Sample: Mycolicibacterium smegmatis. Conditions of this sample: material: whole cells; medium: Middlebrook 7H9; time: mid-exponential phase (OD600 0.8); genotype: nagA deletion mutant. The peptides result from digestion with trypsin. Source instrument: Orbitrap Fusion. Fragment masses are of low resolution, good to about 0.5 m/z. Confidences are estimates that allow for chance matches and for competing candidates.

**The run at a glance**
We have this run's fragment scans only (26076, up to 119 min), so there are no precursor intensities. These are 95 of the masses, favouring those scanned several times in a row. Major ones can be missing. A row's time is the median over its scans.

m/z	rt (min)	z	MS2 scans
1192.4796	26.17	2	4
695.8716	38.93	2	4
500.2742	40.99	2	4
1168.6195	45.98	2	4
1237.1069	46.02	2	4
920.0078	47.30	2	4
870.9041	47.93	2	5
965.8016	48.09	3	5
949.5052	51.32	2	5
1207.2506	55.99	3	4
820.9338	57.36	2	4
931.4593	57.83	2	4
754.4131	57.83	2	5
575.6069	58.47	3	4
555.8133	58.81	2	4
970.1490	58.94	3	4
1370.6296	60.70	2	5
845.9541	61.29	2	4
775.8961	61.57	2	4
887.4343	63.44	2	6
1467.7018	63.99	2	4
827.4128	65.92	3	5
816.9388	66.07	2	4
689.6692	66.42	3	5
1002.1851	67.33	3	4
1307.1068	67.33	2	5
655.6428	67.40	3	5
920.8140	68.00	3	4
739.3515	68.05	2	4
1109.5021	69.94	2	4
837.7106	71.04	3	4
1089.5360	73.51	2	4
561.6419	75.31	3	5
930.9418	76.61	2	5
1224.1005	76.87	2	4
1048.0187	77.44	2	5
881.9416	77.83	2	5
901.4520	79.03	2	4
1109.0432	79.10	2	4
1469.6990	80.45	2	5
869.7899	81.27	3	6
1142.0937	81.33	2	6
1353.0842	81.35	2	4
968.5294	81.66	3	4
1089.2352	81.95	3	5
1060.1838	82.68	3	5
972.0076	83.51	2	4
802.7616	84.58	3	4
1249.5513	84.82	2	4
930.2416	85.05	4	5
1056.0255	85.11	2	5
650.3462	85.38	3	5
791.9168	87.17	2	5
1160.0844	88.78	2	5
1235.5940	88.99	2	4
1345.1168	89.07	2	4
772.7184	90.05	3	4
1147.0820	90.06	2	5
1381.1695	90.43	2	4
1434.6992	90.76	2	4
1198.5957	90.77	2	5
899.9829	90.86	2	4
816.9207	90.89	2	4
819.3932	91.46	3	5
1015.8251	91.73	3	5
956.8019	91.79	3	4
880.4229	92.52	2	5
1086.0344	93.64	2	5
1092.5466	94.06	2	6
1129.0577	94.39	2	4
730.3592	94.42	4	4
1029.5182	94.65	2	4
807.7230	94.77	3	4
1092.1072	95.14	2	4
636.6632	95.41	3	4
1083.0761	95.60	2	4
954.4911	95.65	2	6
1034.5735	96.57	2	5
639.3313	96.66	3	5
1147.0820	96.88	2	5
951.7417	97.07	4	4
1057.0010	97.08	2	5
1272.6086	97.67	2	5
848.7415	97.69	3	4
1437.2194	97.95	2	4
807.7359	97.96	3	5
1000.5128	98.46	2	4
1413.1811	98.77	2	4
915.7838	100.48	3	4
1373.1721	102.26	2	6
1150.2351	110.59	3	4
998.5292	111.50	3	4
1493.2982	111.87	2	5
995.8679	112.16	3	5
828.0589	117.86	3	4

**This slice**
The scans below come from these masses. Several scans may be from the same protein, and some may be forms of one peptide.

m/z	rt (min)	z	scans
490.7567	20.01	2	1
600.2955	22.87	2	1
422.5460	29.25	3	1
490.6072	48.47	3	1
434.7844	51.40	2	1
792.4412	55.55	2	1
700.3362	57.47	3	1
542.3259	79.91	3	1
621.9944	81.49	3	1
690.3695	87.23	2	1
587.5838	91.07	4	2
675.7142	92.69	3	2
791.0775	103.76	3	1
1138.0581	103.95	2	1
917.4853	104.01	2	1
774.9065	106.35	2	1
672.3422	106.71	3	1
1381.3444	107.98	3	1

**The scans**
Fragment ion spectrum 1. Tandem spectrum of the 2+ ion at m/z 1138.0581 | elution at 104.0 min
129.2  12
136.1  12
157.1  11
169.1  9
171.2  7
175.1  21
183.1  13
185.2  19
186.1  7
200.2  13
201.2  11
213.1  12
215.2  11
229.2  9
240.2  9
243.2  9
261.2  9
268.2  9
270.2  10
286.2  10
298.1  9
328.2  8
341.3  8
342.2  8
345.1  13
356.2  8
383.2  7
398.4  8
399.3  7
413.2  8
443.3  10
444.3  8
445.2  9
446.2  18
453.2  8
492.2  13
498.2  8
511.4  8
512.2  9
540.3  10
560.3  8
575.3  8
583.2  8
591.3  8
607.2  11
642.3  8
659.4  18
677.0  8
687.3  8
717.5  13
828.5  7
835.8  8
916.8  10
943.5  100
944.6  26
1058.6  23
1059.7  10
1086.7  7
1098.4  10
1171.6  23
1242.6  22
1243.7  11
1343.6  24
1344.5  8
What each peak is: y1-H2O = 157.1; y1 = 175.1; a2 = 185.2; b2 = 213.1; b3 = 328.2; b4 = 443.3; y4 = 446.2; b5-NH3 = 540.3; y5 = 575.3; b6-NH3 = 687.3; y7 = 717.5; y8-H2O = 828.5; y9 = 943.5; y9 isotope = 944.6; y10 = 1058.6; y10 isotope = 1059.7; b10-H2O = 1086.7; y11 = 1171.6; y12 = 1242.6; y12 isotope = 1243.7; y13 = 1343.6; y13 isotope = 1344.5
Top hit: LVDDNFDLTALDPEAAEGLTR (firm)

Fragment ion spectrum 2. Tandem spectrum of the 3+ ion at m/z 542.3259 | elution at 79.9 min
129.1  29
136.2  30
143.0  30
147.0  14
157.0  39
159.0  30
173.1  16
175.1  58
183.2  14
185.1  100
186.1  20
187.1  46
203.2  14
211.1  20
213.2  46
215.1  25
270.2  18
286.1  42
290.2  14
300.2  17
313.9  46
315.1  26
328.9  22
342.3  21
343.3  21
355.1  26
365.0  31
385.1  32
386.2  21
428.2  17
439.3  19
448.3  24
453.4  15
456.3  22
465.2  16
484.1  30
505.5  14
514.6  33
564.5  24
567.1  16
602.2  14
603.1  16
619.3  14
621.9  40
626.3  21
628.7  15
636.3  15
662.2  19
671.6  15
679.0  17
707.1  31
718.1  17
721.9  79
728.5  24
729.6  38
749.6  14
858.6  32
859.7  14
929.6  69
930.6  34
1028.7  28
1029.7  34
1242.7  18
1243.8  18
What each peak is: y1 = 175.1; a2 = 185.1; b2 = 213.2; y8-H2O++ = 456.3; y9++ = 514.6; y10++ = 564.5; y11++ = 621.9; y12++ = 671.6; y13++ = 707.1; y6 = 729.6; y7 = 858.6; y7 isotope = 859.7; y8 = 929.6; y8 isotope = 930.6; y9 = 1028.7; y11 = 1242.7; y11 isotope = 1243.8
Top hit: IVAVDVVAEKLELAR (firm)

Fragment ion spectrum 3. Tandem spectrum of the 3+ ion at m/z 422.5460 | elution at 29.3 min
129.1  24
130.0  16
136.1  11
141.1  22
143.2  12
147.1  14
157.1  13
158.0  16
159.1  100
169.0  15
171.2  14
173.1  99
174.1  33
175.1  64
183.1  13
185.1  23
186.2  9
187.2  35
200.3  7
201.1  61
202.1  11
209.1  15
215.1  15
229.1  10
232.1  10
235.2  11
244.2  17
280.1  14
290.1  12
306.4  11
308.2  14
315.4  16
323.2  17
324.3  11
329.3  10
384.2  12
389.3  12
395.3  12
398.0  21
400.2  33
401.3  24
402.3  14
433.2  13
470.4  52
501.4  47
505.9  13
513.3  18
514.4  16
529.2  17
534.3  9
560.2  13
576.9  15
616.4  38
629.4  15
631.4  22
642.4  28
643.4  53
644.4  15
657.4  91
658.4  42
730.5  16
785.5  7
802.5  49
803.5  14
What each peak is: y1-H2O = 157.1; y1-NH3 = 158.0; y1 = 175.1; a2 = 183.1; y2-NH3 = 215.1; y2 = 232.1; b5++ = 290.1; y3 = 329.3; y11++ = 576.9
Top hit: LPDRPGADDPGR (fair); alternatively DADGLHPTNLGR (speculative)
Different peptides fit this precursor.

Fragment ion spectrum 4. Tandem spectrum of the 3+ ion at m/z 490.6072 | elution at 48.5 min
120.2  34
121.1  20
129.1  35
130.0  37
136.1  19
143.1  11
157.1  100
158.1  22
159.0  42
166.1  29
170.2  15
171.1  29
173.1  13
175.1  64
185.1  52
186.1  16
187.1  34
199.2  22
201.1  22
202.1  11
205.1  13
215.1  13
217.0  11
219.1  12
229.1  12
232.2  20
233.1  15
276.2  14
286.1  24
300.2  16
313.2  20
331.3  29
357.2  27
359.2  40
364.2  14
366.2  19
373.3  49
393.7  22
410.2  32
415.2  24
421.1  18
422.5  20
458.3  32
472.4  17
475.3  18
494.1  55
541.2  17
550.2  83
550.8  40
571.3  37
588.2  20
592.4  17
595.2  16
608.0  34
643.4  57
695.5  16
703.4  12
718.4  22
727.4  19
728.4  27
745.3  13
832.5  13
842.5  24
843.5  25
What each peak is: a2 or y1-H2O = 157.1; y1 = 175.1; b2 = 185.1; y2-H2O = 313.2; y2 = 331.3; y6++ = 373.3; y9++ = 494.1; b6 = 541.2; y10++ = 550.2; y11++ = 608.0; y12++ = 643.4; y6-NH3 = 728.4; y6 = 745.3
Top hit: ALADLGALPTTDRR (firm)

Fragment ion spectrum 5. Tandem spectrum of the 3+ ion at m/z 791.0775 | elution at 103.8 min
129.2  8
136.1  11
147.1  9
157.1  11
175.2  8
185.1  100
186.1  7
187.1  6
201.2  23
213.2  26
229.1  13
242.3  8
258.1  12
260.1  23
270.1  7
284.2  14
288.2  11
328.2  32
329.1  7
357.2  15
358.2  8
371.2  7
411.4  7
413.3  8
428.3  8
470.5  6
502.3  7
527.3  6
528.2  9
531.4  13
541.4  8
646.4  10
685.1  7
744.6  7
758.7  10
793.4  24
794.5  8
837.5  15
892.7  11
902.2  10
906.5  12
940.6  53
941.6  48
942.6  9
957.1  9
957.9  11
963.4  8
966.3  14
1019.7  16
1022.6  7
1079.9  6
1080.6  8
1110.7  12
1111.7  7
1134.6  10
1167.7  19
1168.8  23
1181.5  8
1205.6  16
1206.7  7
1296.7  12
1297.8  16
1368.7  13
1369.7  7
What each peak is: y1-H2O = 129.2; Imm-Y = 136.1; y1 = 147.1; a2 = 185.1; b2 = 213.2; y2-H2O = 242.3; y2 = 260.1; b3 = 328.2; y3-H2O = 357.2; b9++ = 502.3; y4 = 531.4; y5 = 646.4; y11++ = 685.1; y12++ = 758.7; y6 = 793.4; y6 isotope = 794.5; y14++ = 837.5; y15++ = 902.2; y7 = 906.5; y16-H2O++ = 957.1; y16++ = 966.3; y8 = 1019.7; y17++ = 1022.6; y18++ = 1079.9; y9 = 1134.6; y10 = 1205.6; y10 isotope = 1206.7; y11 = 1368.7; y11 isotope = 1369.7
Top hit: IVDLQEGTFYADLIFDRDIK (firm)

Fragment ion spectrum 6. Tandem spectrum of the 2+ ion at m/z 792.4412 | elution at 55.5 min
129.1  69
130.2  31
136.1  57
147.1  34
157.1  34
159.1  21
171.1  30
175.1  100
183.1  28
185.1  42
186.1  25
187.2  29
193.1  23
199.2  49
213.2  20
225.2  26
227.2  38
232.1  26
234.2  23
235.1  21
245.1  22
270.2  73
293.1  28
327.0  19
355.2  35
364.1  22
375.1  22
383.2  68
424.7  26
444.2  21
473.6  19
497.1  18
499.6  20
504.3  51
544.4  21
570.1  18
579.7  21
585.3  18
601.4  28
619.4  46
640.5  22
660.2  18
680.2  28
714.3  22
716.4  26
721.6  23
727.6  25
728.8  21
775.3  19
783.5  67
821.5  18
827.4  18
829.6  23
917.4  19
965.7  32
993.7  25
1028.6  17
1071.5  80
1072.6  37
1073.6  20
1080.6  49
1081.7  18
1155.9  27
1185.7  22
What each peak is: a2 = 129.1; b2 = 157.1; y1 = 175.1; y2-NH3 = 245.1; b3 = 270.2; y3 = 375.1; b4 = 383.2; y4 = 504.3; y10++ or y5-H2O = 601.4; y5 = 619.4; p-H2O++ = 783.5; b9 = 965.7; b10 = 1080.6; b10 isotope = 1081.7
Top hit: GVILIPTRDDELSR (firm)

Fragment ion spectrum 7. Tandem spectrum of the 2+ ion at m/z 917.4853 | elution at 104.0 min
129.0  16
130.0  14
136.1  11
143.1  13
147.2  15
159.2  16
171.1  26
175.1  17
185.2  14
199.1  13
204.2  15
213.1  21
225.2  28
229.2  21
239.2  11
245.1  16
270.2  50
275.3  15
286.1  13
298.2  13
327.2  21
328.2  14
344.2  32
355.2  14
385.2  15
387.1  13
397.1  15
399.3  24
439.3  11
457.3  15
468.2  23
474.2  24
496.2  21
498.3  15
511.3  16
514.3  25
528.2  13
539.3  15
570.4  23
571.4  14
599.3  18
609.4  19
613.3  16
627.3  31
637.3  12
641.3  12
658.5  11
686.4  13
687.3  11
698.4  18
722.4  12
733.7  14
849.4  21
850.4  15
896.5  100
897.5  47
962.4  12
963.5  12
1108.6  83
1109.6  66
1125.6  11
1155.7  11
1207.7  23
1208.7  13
What each peak is: y1-H2O = 129.0; Imm-Y = 136.1; a2 = 143.1; y1 = 147.2; b2 = 171.1; b3 = 270.2; b4 = 399.3; b5-H2O = 496.2; b5 = 514.3; y4 = 570.4; a6 = 599.3; b6-H2O = 609.4; b6 = 627.3; y5 = 641.3; y6 = 698.4; y8 = 896.5; y8 isotope = 897.5; y10 = 1108.6; y10 isotope = 1109.6; y11 = 1207.7; y11 isotope = 1208.7
Top hit: GLVEDIVPDPTGAFYLK (firm)

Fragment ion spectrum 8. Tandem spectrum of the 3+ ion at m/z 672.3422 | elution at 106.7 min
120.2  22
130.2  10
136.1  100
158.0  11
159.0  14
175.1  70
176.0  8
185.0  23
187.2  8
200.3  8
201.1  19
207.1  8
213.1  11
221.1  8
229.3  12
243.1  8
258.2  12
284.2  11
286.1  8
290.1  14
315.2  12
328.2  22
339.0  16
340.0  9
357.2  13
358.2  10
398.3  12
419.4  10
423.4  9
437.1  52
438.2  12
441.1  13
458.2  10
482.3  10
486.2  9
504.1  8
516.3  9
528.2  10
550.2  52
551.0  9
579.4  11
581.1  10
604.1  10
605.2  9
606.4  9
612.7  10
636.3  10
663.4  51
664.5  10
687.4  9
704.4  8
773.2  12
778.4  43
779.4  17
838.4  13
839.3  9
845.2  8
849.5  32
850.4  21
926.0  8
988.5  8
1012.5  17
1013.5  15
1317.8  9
Compared with scan 5, this peptide measures about 356.21 Da lighter. Shared peaks include scan 5's b2 and b3. Shifted by that mass: that scan's y4 to 175.1 (y1 here), y5 to 290.1 (y2 here), y6 to 437.1 (y3 here), y7 to 550.2 (y4 here), y8 to 663.4 (y5 here).
What each peak is: Imm-F = 120.2; Imm-Y = 136.1; y1-NH3 = 158.0; y1 = 175.1; b2 = 213.1; y2 = 290.1; b3 = 328.2; y3 = 437.1; y3 isotope = 438.2; b4 = 441.1; y4 = 550.2; y5 = 663.4; y5 isotope = 664.5; y6 = 778.4; y6 isotope = 779.4; b8-H2O = 838.4; b8-H2O isotope = 839.3; y7 = 849.5; y7 isotope = 850.4; y8 = 1012.5
Top hit: IVDLQEGTFYADLIFDR (firm)

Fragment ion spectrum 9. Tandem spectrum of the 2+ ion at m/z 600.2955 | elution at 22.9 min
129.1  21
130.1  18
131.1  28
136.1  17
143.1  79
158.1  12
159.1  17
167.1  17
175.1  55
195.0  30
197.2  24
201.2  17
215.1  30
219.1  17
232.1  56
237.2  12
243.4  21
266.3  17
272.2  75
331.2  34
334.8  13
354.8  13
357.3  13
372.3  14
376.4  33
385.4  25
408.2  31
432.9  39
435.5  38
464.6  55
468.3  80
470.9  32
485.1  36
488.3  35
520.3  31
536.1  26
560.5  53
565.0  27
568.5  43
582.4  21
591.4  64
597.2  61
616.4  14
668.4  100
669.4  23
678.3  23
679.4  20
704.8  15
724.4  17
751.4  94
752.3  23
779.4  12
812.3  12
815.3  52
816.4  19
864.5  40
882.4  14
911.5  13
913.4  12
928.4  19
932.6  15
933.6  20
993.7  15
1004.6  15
What each peak is: b2 = 143.1; y1-NH3 = 158.1; y1 = 175.1; y2 = 232.1; b3 = 272.2; y3 = 331.2; y6++ = 334.8; a4 = 357.3; y7++ = 408.2; b8++ = 435.5; y4 = 468.3; y10++ = 565.0; p-H2O++ = 591.4; y5 = 597.2; y6 = 668.4; y6 isotope = 669.4; y7 = 815.3; y7 isotope = 816.4; y8-NH3 = 911.5; y8 = 928.4
Top hit: AAELM[Oxidation]AEHVGR (firm)

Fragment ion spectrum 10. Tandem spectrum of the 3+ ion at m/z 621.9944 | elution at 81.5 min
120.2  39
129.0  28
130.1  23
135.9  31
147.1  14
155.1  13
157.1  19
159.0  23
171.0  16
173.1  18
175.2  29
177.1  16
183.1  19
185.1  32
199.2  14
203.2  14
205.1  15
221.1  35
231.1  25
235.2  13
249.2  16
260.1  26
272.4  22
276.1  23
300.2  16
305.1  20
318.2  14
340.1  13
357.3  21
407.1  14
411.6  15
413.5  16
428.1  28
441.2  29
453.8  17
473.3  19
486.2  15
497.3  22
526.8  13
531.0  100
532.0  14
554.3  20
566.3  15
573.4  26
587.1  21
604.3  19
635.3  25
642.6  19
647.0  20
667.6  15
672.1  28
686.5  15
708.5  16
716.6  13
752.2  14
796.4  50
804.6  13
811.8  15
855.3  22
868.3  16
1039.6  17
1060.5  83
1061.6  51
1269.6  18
What each peak is: Imm-F = 120.2; b2 = 157.1; y1 = 175.2; y3++ = 185.1; y2 = 272.4; a3 = 276.1; y8++ = 453.8; y10++ = 531.0; y5 = 573.4; b8 = 804.6; y10 = 1060.5; y10 isotope = 1061.6
Top hit: VGFGAMQLPGPHVFGPPR (firm)

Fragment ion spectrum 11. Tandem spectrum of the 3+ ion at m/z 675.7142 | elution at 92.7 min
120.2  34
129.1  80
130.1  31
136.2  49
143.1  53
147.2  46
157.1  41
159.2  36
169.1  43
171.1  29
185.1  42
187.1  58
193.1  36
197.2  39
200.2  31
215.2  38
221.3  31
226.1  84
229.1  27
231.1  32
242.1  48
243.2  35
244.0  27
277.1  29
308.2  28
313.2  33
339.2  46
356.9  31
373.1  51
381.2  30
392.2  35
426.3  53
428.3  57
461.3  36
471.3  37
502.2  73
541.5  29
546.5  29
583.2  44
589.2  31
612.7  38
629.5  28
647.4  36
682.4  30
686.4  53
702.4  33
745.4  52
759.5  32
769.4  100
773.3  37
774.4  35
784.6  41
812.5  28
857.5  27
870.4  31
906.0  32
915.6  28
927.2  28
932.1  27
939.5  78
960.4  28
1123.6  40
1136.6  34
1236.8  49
What each peak is: Imm-F = 120.2; y1-H2O = 157.1; a2 = 187.1; b2 = 215.2; y4 = 428.3; y7 = 745.4; y16++ = 870.4; y17++ = 906.0; y9 = 915.6
Top hit: LTALIQHGFEGIAFVGVPR (good)

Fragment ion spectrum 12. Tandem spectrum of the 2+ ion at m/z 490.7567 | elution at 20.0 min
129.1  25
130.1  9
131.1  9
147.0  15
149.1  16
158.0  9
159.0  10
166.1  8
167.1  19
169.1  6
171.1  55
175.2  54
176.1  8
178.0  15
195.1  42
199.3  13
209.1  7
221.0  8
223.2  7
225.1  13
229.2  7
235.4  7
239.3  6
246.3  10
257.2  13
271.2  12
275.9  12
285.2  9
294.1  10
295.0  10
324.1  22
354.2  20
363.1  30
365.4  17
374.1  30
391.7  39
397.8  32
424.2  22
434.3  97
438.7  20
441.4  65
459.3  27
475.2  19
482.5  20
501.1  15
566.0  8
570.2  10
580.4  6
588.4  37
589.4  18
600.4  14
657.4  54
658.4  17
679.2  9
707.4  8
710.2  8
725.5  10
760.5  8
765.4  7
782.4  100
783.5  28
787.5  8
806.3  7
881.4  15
What each peak is: a2 = 171.1; y1 = 175.2; b2 = 199.3; y2-H2O = 294.1; y5++ = 363.1; y6++ = 391.7; y7++ or y3-H2O = 441.4; y3 = 459.3; y4 = 588.4; y4 isotope = 589.4; y5-H2O = 707.4; y5 = 725.5; y6-NH3 = 765.4; y6 = 782.4; y6 isotope = 783.5; b7 = 806.3; y7 = 881.4
Top hit: VVGHEFHR (firm)

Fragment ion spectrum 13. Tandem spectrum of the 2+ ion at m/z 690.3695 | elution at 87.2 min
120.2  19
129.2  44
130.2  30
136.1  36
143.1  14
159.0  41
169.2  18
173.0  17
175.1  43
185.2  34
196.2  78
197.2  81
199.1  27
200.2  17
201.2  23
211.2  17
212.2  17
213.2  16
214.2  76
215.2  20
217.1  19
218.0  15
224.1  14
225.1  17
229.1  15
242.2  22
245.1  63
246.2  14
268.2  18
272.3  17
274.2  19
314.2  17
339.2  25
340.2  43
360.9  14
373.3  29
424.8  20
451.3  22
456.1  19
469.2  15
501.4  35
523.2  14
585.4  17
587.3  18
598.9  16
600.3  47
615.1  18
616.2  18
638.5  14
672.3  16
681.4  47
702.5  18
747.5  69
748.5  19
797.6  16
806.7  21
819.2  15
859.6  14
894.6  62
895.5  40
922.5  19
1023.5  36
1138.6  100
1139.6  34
What each peak is: Imm-F = 120.2; y1 = 175.1; a2 = 214.2; b2-H2O = 224.1; b2-NH3 = 225.1; b2 = 242.2; y2 = 274.2; b3-H2O = 339.2; b3-NH3 = 340.2; y3 = 373.3; b4-NH3 = 469.2; y4 = 501.4; y5 = 600.3; b5-NH3 = 616.2; p-H2O++ = 681.4; y6 = 747.5; y6 isotope = 748.5; y7 = 894.6; y7 isotope = 895.5; y8 = 1023.5; y9 = 1138.6; y9 isotope = 1139.6
Top hit: QIDEFFVQVVR (firm)

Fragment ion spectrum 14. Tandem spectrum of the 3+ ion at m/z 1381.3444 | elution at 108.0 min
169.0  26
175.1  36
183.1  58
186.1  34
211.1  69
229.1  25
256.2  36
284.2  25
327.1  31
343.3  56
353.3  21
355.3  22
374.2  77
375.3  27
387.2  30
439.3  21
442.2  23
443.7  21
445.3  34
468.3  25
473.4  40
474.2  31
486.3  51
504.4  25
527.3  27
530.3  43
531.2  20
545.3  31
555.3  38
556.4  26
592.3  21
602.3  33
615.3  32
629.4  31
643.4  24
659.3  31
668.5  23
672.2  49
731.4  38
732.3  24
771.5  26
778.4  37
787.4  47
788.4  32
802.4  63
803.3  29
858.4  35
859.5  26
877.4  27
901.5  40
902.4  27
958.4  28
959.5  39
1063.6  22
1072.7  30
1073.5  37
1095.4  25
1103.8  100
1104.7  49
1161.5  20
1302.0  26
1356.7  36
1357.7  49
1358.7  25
What each peak is: b3 = 256.2; b4 = 353.3; y4 = 504.4; b6 = 629.4; y19++ = 1103.8; y10 = 1161.5; y23++ = 1302.0
Top hit: VGVPIYVEEAVLAEAGLLIPDENDEEESGTVREDEVEK (good)

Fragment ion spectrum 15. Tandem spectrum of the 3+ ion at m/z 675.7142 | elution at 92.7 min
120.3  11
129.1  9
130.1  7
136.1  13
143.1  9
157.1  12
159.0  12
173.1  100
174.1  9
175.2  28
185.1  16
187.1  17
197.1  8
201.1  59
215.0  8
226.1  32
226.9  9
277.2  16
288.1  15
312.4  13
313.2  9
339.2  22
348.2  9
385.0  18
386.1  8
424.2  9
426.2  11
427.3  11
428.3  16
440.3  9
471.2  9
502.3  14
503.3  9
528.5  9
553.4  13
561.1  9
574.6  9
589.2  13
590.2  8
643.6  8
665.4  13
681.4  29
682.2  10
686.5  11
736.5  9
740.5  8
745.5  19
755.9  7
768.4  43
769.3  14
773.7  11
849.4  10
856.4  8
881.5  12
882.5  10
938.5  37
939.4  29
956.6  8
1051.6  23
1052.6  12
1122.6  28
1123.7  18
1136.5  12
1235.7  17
What each peak is: Imm-Y = 136.1; y1-H2O or y2++ = 157.1; a2 = 173.1; y1 = 175.2; b2 = 201.1; y4++ = 277.2; b3 = 288.1; y3 = 440.3; y4 = 553.4; y6 = 681.4; y6 isotope = 682.2; b15++ = 736.5; y7 = 768.4; y7 isotope = 769.3; y8 = 881.5; y9 = 938.5; y10 = 1051.6; y10 isotope = 1052.6; y11 = 1122.6; y11 isotope = 1123.7; y12 = 1235.7
Top hit: TVSPQLYIALGISGAIQHR with an M+1 precursor (good)

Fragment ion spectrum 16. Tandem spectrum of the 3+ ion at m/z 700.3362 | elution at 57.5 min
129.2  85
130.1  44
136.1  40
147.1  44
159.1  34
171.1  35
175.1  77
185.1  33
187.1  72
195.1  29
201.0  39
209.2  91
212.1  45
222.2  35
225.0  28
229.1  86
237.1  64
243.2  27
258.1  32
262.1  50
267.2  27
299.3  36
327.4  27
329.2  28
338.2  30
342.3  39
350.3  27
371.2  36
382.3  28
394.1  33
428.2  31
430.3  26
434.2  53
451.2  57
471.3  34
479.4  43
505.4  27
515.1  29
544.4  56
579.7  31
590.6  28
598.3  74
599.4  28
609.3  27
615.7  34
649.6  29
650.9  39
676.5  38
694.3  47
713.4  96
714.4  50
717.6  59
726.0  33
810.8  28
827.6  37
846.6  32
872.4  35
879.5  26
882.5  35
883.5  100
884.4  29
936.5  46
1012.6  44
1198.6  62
What each peak is: Imm-Y = 136.1; y1 = 175.1; a2 = 201.0; b2 = 229.1; y2 = 338.2; b3 = 342.3; y3 = 451.2; b10++ = 544.4; y4 = 598.3; y4 isotope = 599.4; y5 = 713.4; y5 isotope = 714.4; y12++ = 726.0; y14++ = 810.8; y15++ = 879.5; y7 = 883.5; y8 = 1012.6; y10 = 1198.6
Top hit: NNLHVAHDGEEGLDFLYR (firm)

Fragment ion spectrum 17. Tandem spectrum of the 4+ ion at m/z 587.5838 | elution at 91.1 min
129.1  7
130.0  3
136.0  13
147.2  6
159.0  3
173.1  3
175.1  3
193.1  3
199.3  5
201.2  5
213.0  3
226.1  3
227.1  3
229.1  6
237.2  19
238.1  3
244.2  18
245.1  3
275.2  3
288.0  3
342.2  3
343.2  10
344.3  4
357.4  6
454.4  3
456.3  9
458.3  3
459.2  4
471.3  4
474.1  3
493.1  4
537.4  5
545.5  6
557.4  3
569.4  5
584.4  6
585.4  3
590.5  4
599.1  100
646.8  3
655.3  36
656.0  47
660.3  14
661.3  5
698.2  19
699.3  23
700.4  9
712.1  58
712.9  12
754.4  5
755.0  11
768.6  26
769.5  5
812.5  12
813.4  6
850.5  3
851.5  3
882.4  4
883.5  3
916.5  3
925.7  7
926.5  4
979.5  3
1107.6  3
What each peak is: Imm-Y = 136.0; y1 = 147.2; y2 = 244.2; y3 = 357.4; b4-H2O = 456.3; y4 = 471.3; b5 = 545.5; y5 = 584.4; b11++ = 599.1; b12++ = 655.3; b6 = 660.3; b6 isotope = 661.3; y6 = 699.3; y6 isotope = 700.4; b13++ = 712.1; b14++ = 768.6; y7 = 812.5; y7 isotope = 813.4; y8 = 925.7; y8 isotope = 926.5
Top hit: RGPYADAPRPDLILLDLNLPK (firm)

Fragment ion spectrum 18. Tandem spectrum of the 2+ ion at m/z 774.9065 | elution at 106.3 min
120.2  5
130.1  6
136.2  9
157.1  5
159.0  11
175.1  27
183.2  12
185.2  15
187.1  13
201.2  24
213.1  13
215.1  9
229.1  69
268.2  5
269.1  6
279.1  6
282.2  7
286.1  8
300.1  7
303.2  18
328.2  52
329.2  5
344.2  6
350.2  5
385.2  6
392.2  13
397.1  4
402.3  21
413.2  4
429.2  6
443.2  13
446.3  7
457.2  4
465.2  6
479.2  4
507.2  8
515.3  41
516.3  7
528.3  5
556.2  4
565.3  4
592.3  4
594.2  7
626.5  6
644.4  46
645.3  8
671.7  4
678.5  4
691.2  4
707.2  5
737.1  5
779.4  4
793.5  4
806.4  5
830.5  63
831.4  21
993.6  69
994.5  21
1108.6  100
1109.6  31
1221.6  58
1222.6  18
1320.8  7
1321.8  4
What each peak is: Imm-Y = 136.2; y1-H2O = 157.1; Imm-W = 159.0; y1 = 175.1; a2 = 201.2; b2 = 229.1; y2-NH3 = 286.1; a3 = 300.1; y2 = 303.2; b3 = 328.2; y3-NH3 = 385.2; y3 = 402.3; a4 = 413.2; y4 = 515.3; y4 isotope = 516.3; a5 = 528.3; b5 = 556.2; y5-H2O = 626.5; y5 = 644.4; y5 isotope = 645.3; y6 = 830.5; y6 isotope = 831.4; y7 = 993.6; y7 isotope = 994.5; y8 = 1108.6; y8 isotope = 1109.6; y9 = 1221.6; y9 isotope = 1222.6; y10 = 1320.8; y10 isotope = 1321.8
Top hit: LDVLDYWELVQR (firm)

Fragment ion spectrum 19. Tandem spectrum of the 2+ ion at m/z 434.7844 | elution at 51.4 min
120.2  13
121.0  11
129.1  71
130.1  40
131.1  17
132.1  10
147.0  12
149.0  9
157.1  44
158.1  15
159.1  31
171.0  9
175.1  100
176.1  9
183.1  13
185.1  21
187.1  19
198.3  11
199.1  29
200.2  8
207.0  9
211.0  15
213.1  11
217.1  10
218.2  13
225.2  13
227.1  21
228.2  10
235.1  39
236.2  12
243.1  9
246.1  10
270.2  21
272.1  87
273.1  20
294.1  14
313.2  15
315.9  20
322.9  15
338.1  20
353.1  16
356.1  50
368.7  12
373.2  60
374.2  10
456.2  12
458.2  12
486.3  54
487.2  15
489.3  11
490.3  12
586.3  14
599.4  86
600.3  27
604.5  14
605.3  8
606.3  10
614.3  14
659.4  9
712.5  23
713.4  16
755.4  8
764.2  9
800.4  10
Compared with scan 6, the neutral mass is about 715.31 Da lighter. Recurring here: that scan's b2, b3 and y1.
What each peak is: a2 = 129.1; b2 = 157.1; y1 = 175.1; b3 = 270.2; y3 = 373.2; y3 isotope = 374.2; y4 = 486.3; y4 isotope = 487.2; y5 = 599.4; y5 isotope = 600.3; y6 = 712.5
Top hit: GVILIPTR (firm)

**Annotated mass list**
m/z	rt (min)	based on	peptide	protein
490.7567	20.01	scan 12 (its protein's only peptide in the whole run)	VVGHEFHR	cobB (rests on one peptide)
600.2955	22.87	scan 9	AAELM[Oxidation]AEHVGR	ispE
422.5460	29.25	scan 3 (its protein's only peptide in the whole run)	LPDRPGADDPGR (uncertain)	MSMEG_3026, if the peptide is right (rests on one peptide)
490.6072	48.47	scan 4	ALADLGALPTTDRR	MSMEG_1482
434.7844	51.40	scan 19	GVILIPTR	Methylenetetrahydrofolate reductase (I7GG10)
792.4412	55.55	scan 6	GVILIPTRDDELSR	Methylenetetrahydrofolate reductase (I7GG10)
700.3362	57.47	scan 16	NNLHVAHDGEEGLDFLYR	Response regulator receiver (I7FU65)
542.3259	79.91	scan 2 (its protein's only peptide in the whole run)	IVAVDVVAEKLELAR	Alcohol dehydrogenase (I7G4V7) (rests on one peptide)
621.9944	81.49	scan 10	VGFGAMQLPGPHVFGPPR	Oxidoreductase YdbC (A0QV76)
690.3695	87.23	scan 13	QIDEFFVQVVR	Response regulator receiver (I7FU65)
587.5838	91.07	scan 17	RGPYADAPRPDLILLDLNLPK	Response regulator receiver (I7FU65)
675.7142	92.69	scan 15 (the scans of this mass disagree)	TVSPQLYIALGISGAIQHR with an M+1 precursor	etfA
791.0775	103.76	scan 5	IVDLQEGTFYADLIFDRDIK	BFN domain-containing protein (A0QYG0)
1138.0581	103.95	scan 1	LVDDNFDLTALDPEAAEGLTR	MSMEG_1482
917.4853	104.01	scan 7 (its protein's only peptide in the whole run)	GLVEDIVPDPTGAFYLK	Pyridoxamine 5'-phosphate oxidase-related FMN-binding protein (I7FM16) (rests on one peptide)
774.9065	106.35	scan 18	LDVLDYWELVQR	Methylenetetrahydrofolate reductase (I7GG10)
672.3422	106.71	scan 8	IVDLQEGTFYADLIFDR	BFN domain-containing protein (A0QYG0)
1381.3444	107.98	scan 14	VGVPIYVEEAVLAEAGLLIPDENDEEESGTVREDEVEK	BFN domain-containing protein (A0QYG0)

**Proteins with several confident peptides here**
- Scans 1 and 4: 2 peptides of Putative S-adenosyl-L-methionine-dependent methyltransferase MSMEG_1482/MSMEI_1446 (MSMEG_1482, A0QSH6). These scans cover residues 57-77 and 141-154 of its 304 residues.
- Scans 5, 8 and 14: 3 peptides of BFN domain-containing protein (MSMEG_3645, A0QYG0). These scans cover residues 77-96 and 111-148 of its 164 residues.
- Scans 6, 11, 18 and 19: 4 peptides of Methylenetetrahydrofolate reductase (MSMEI_6470, I7GG10). These scans cover residues 65-76, 101-119 and 146-159 of its 296 residues.
- Scans 13, 16 and 17: 3 peptides of Response regulator receiver (MSMEI_5970, I7FU65). These scans cover residues 36-74 and 134-144 of its 148 residues.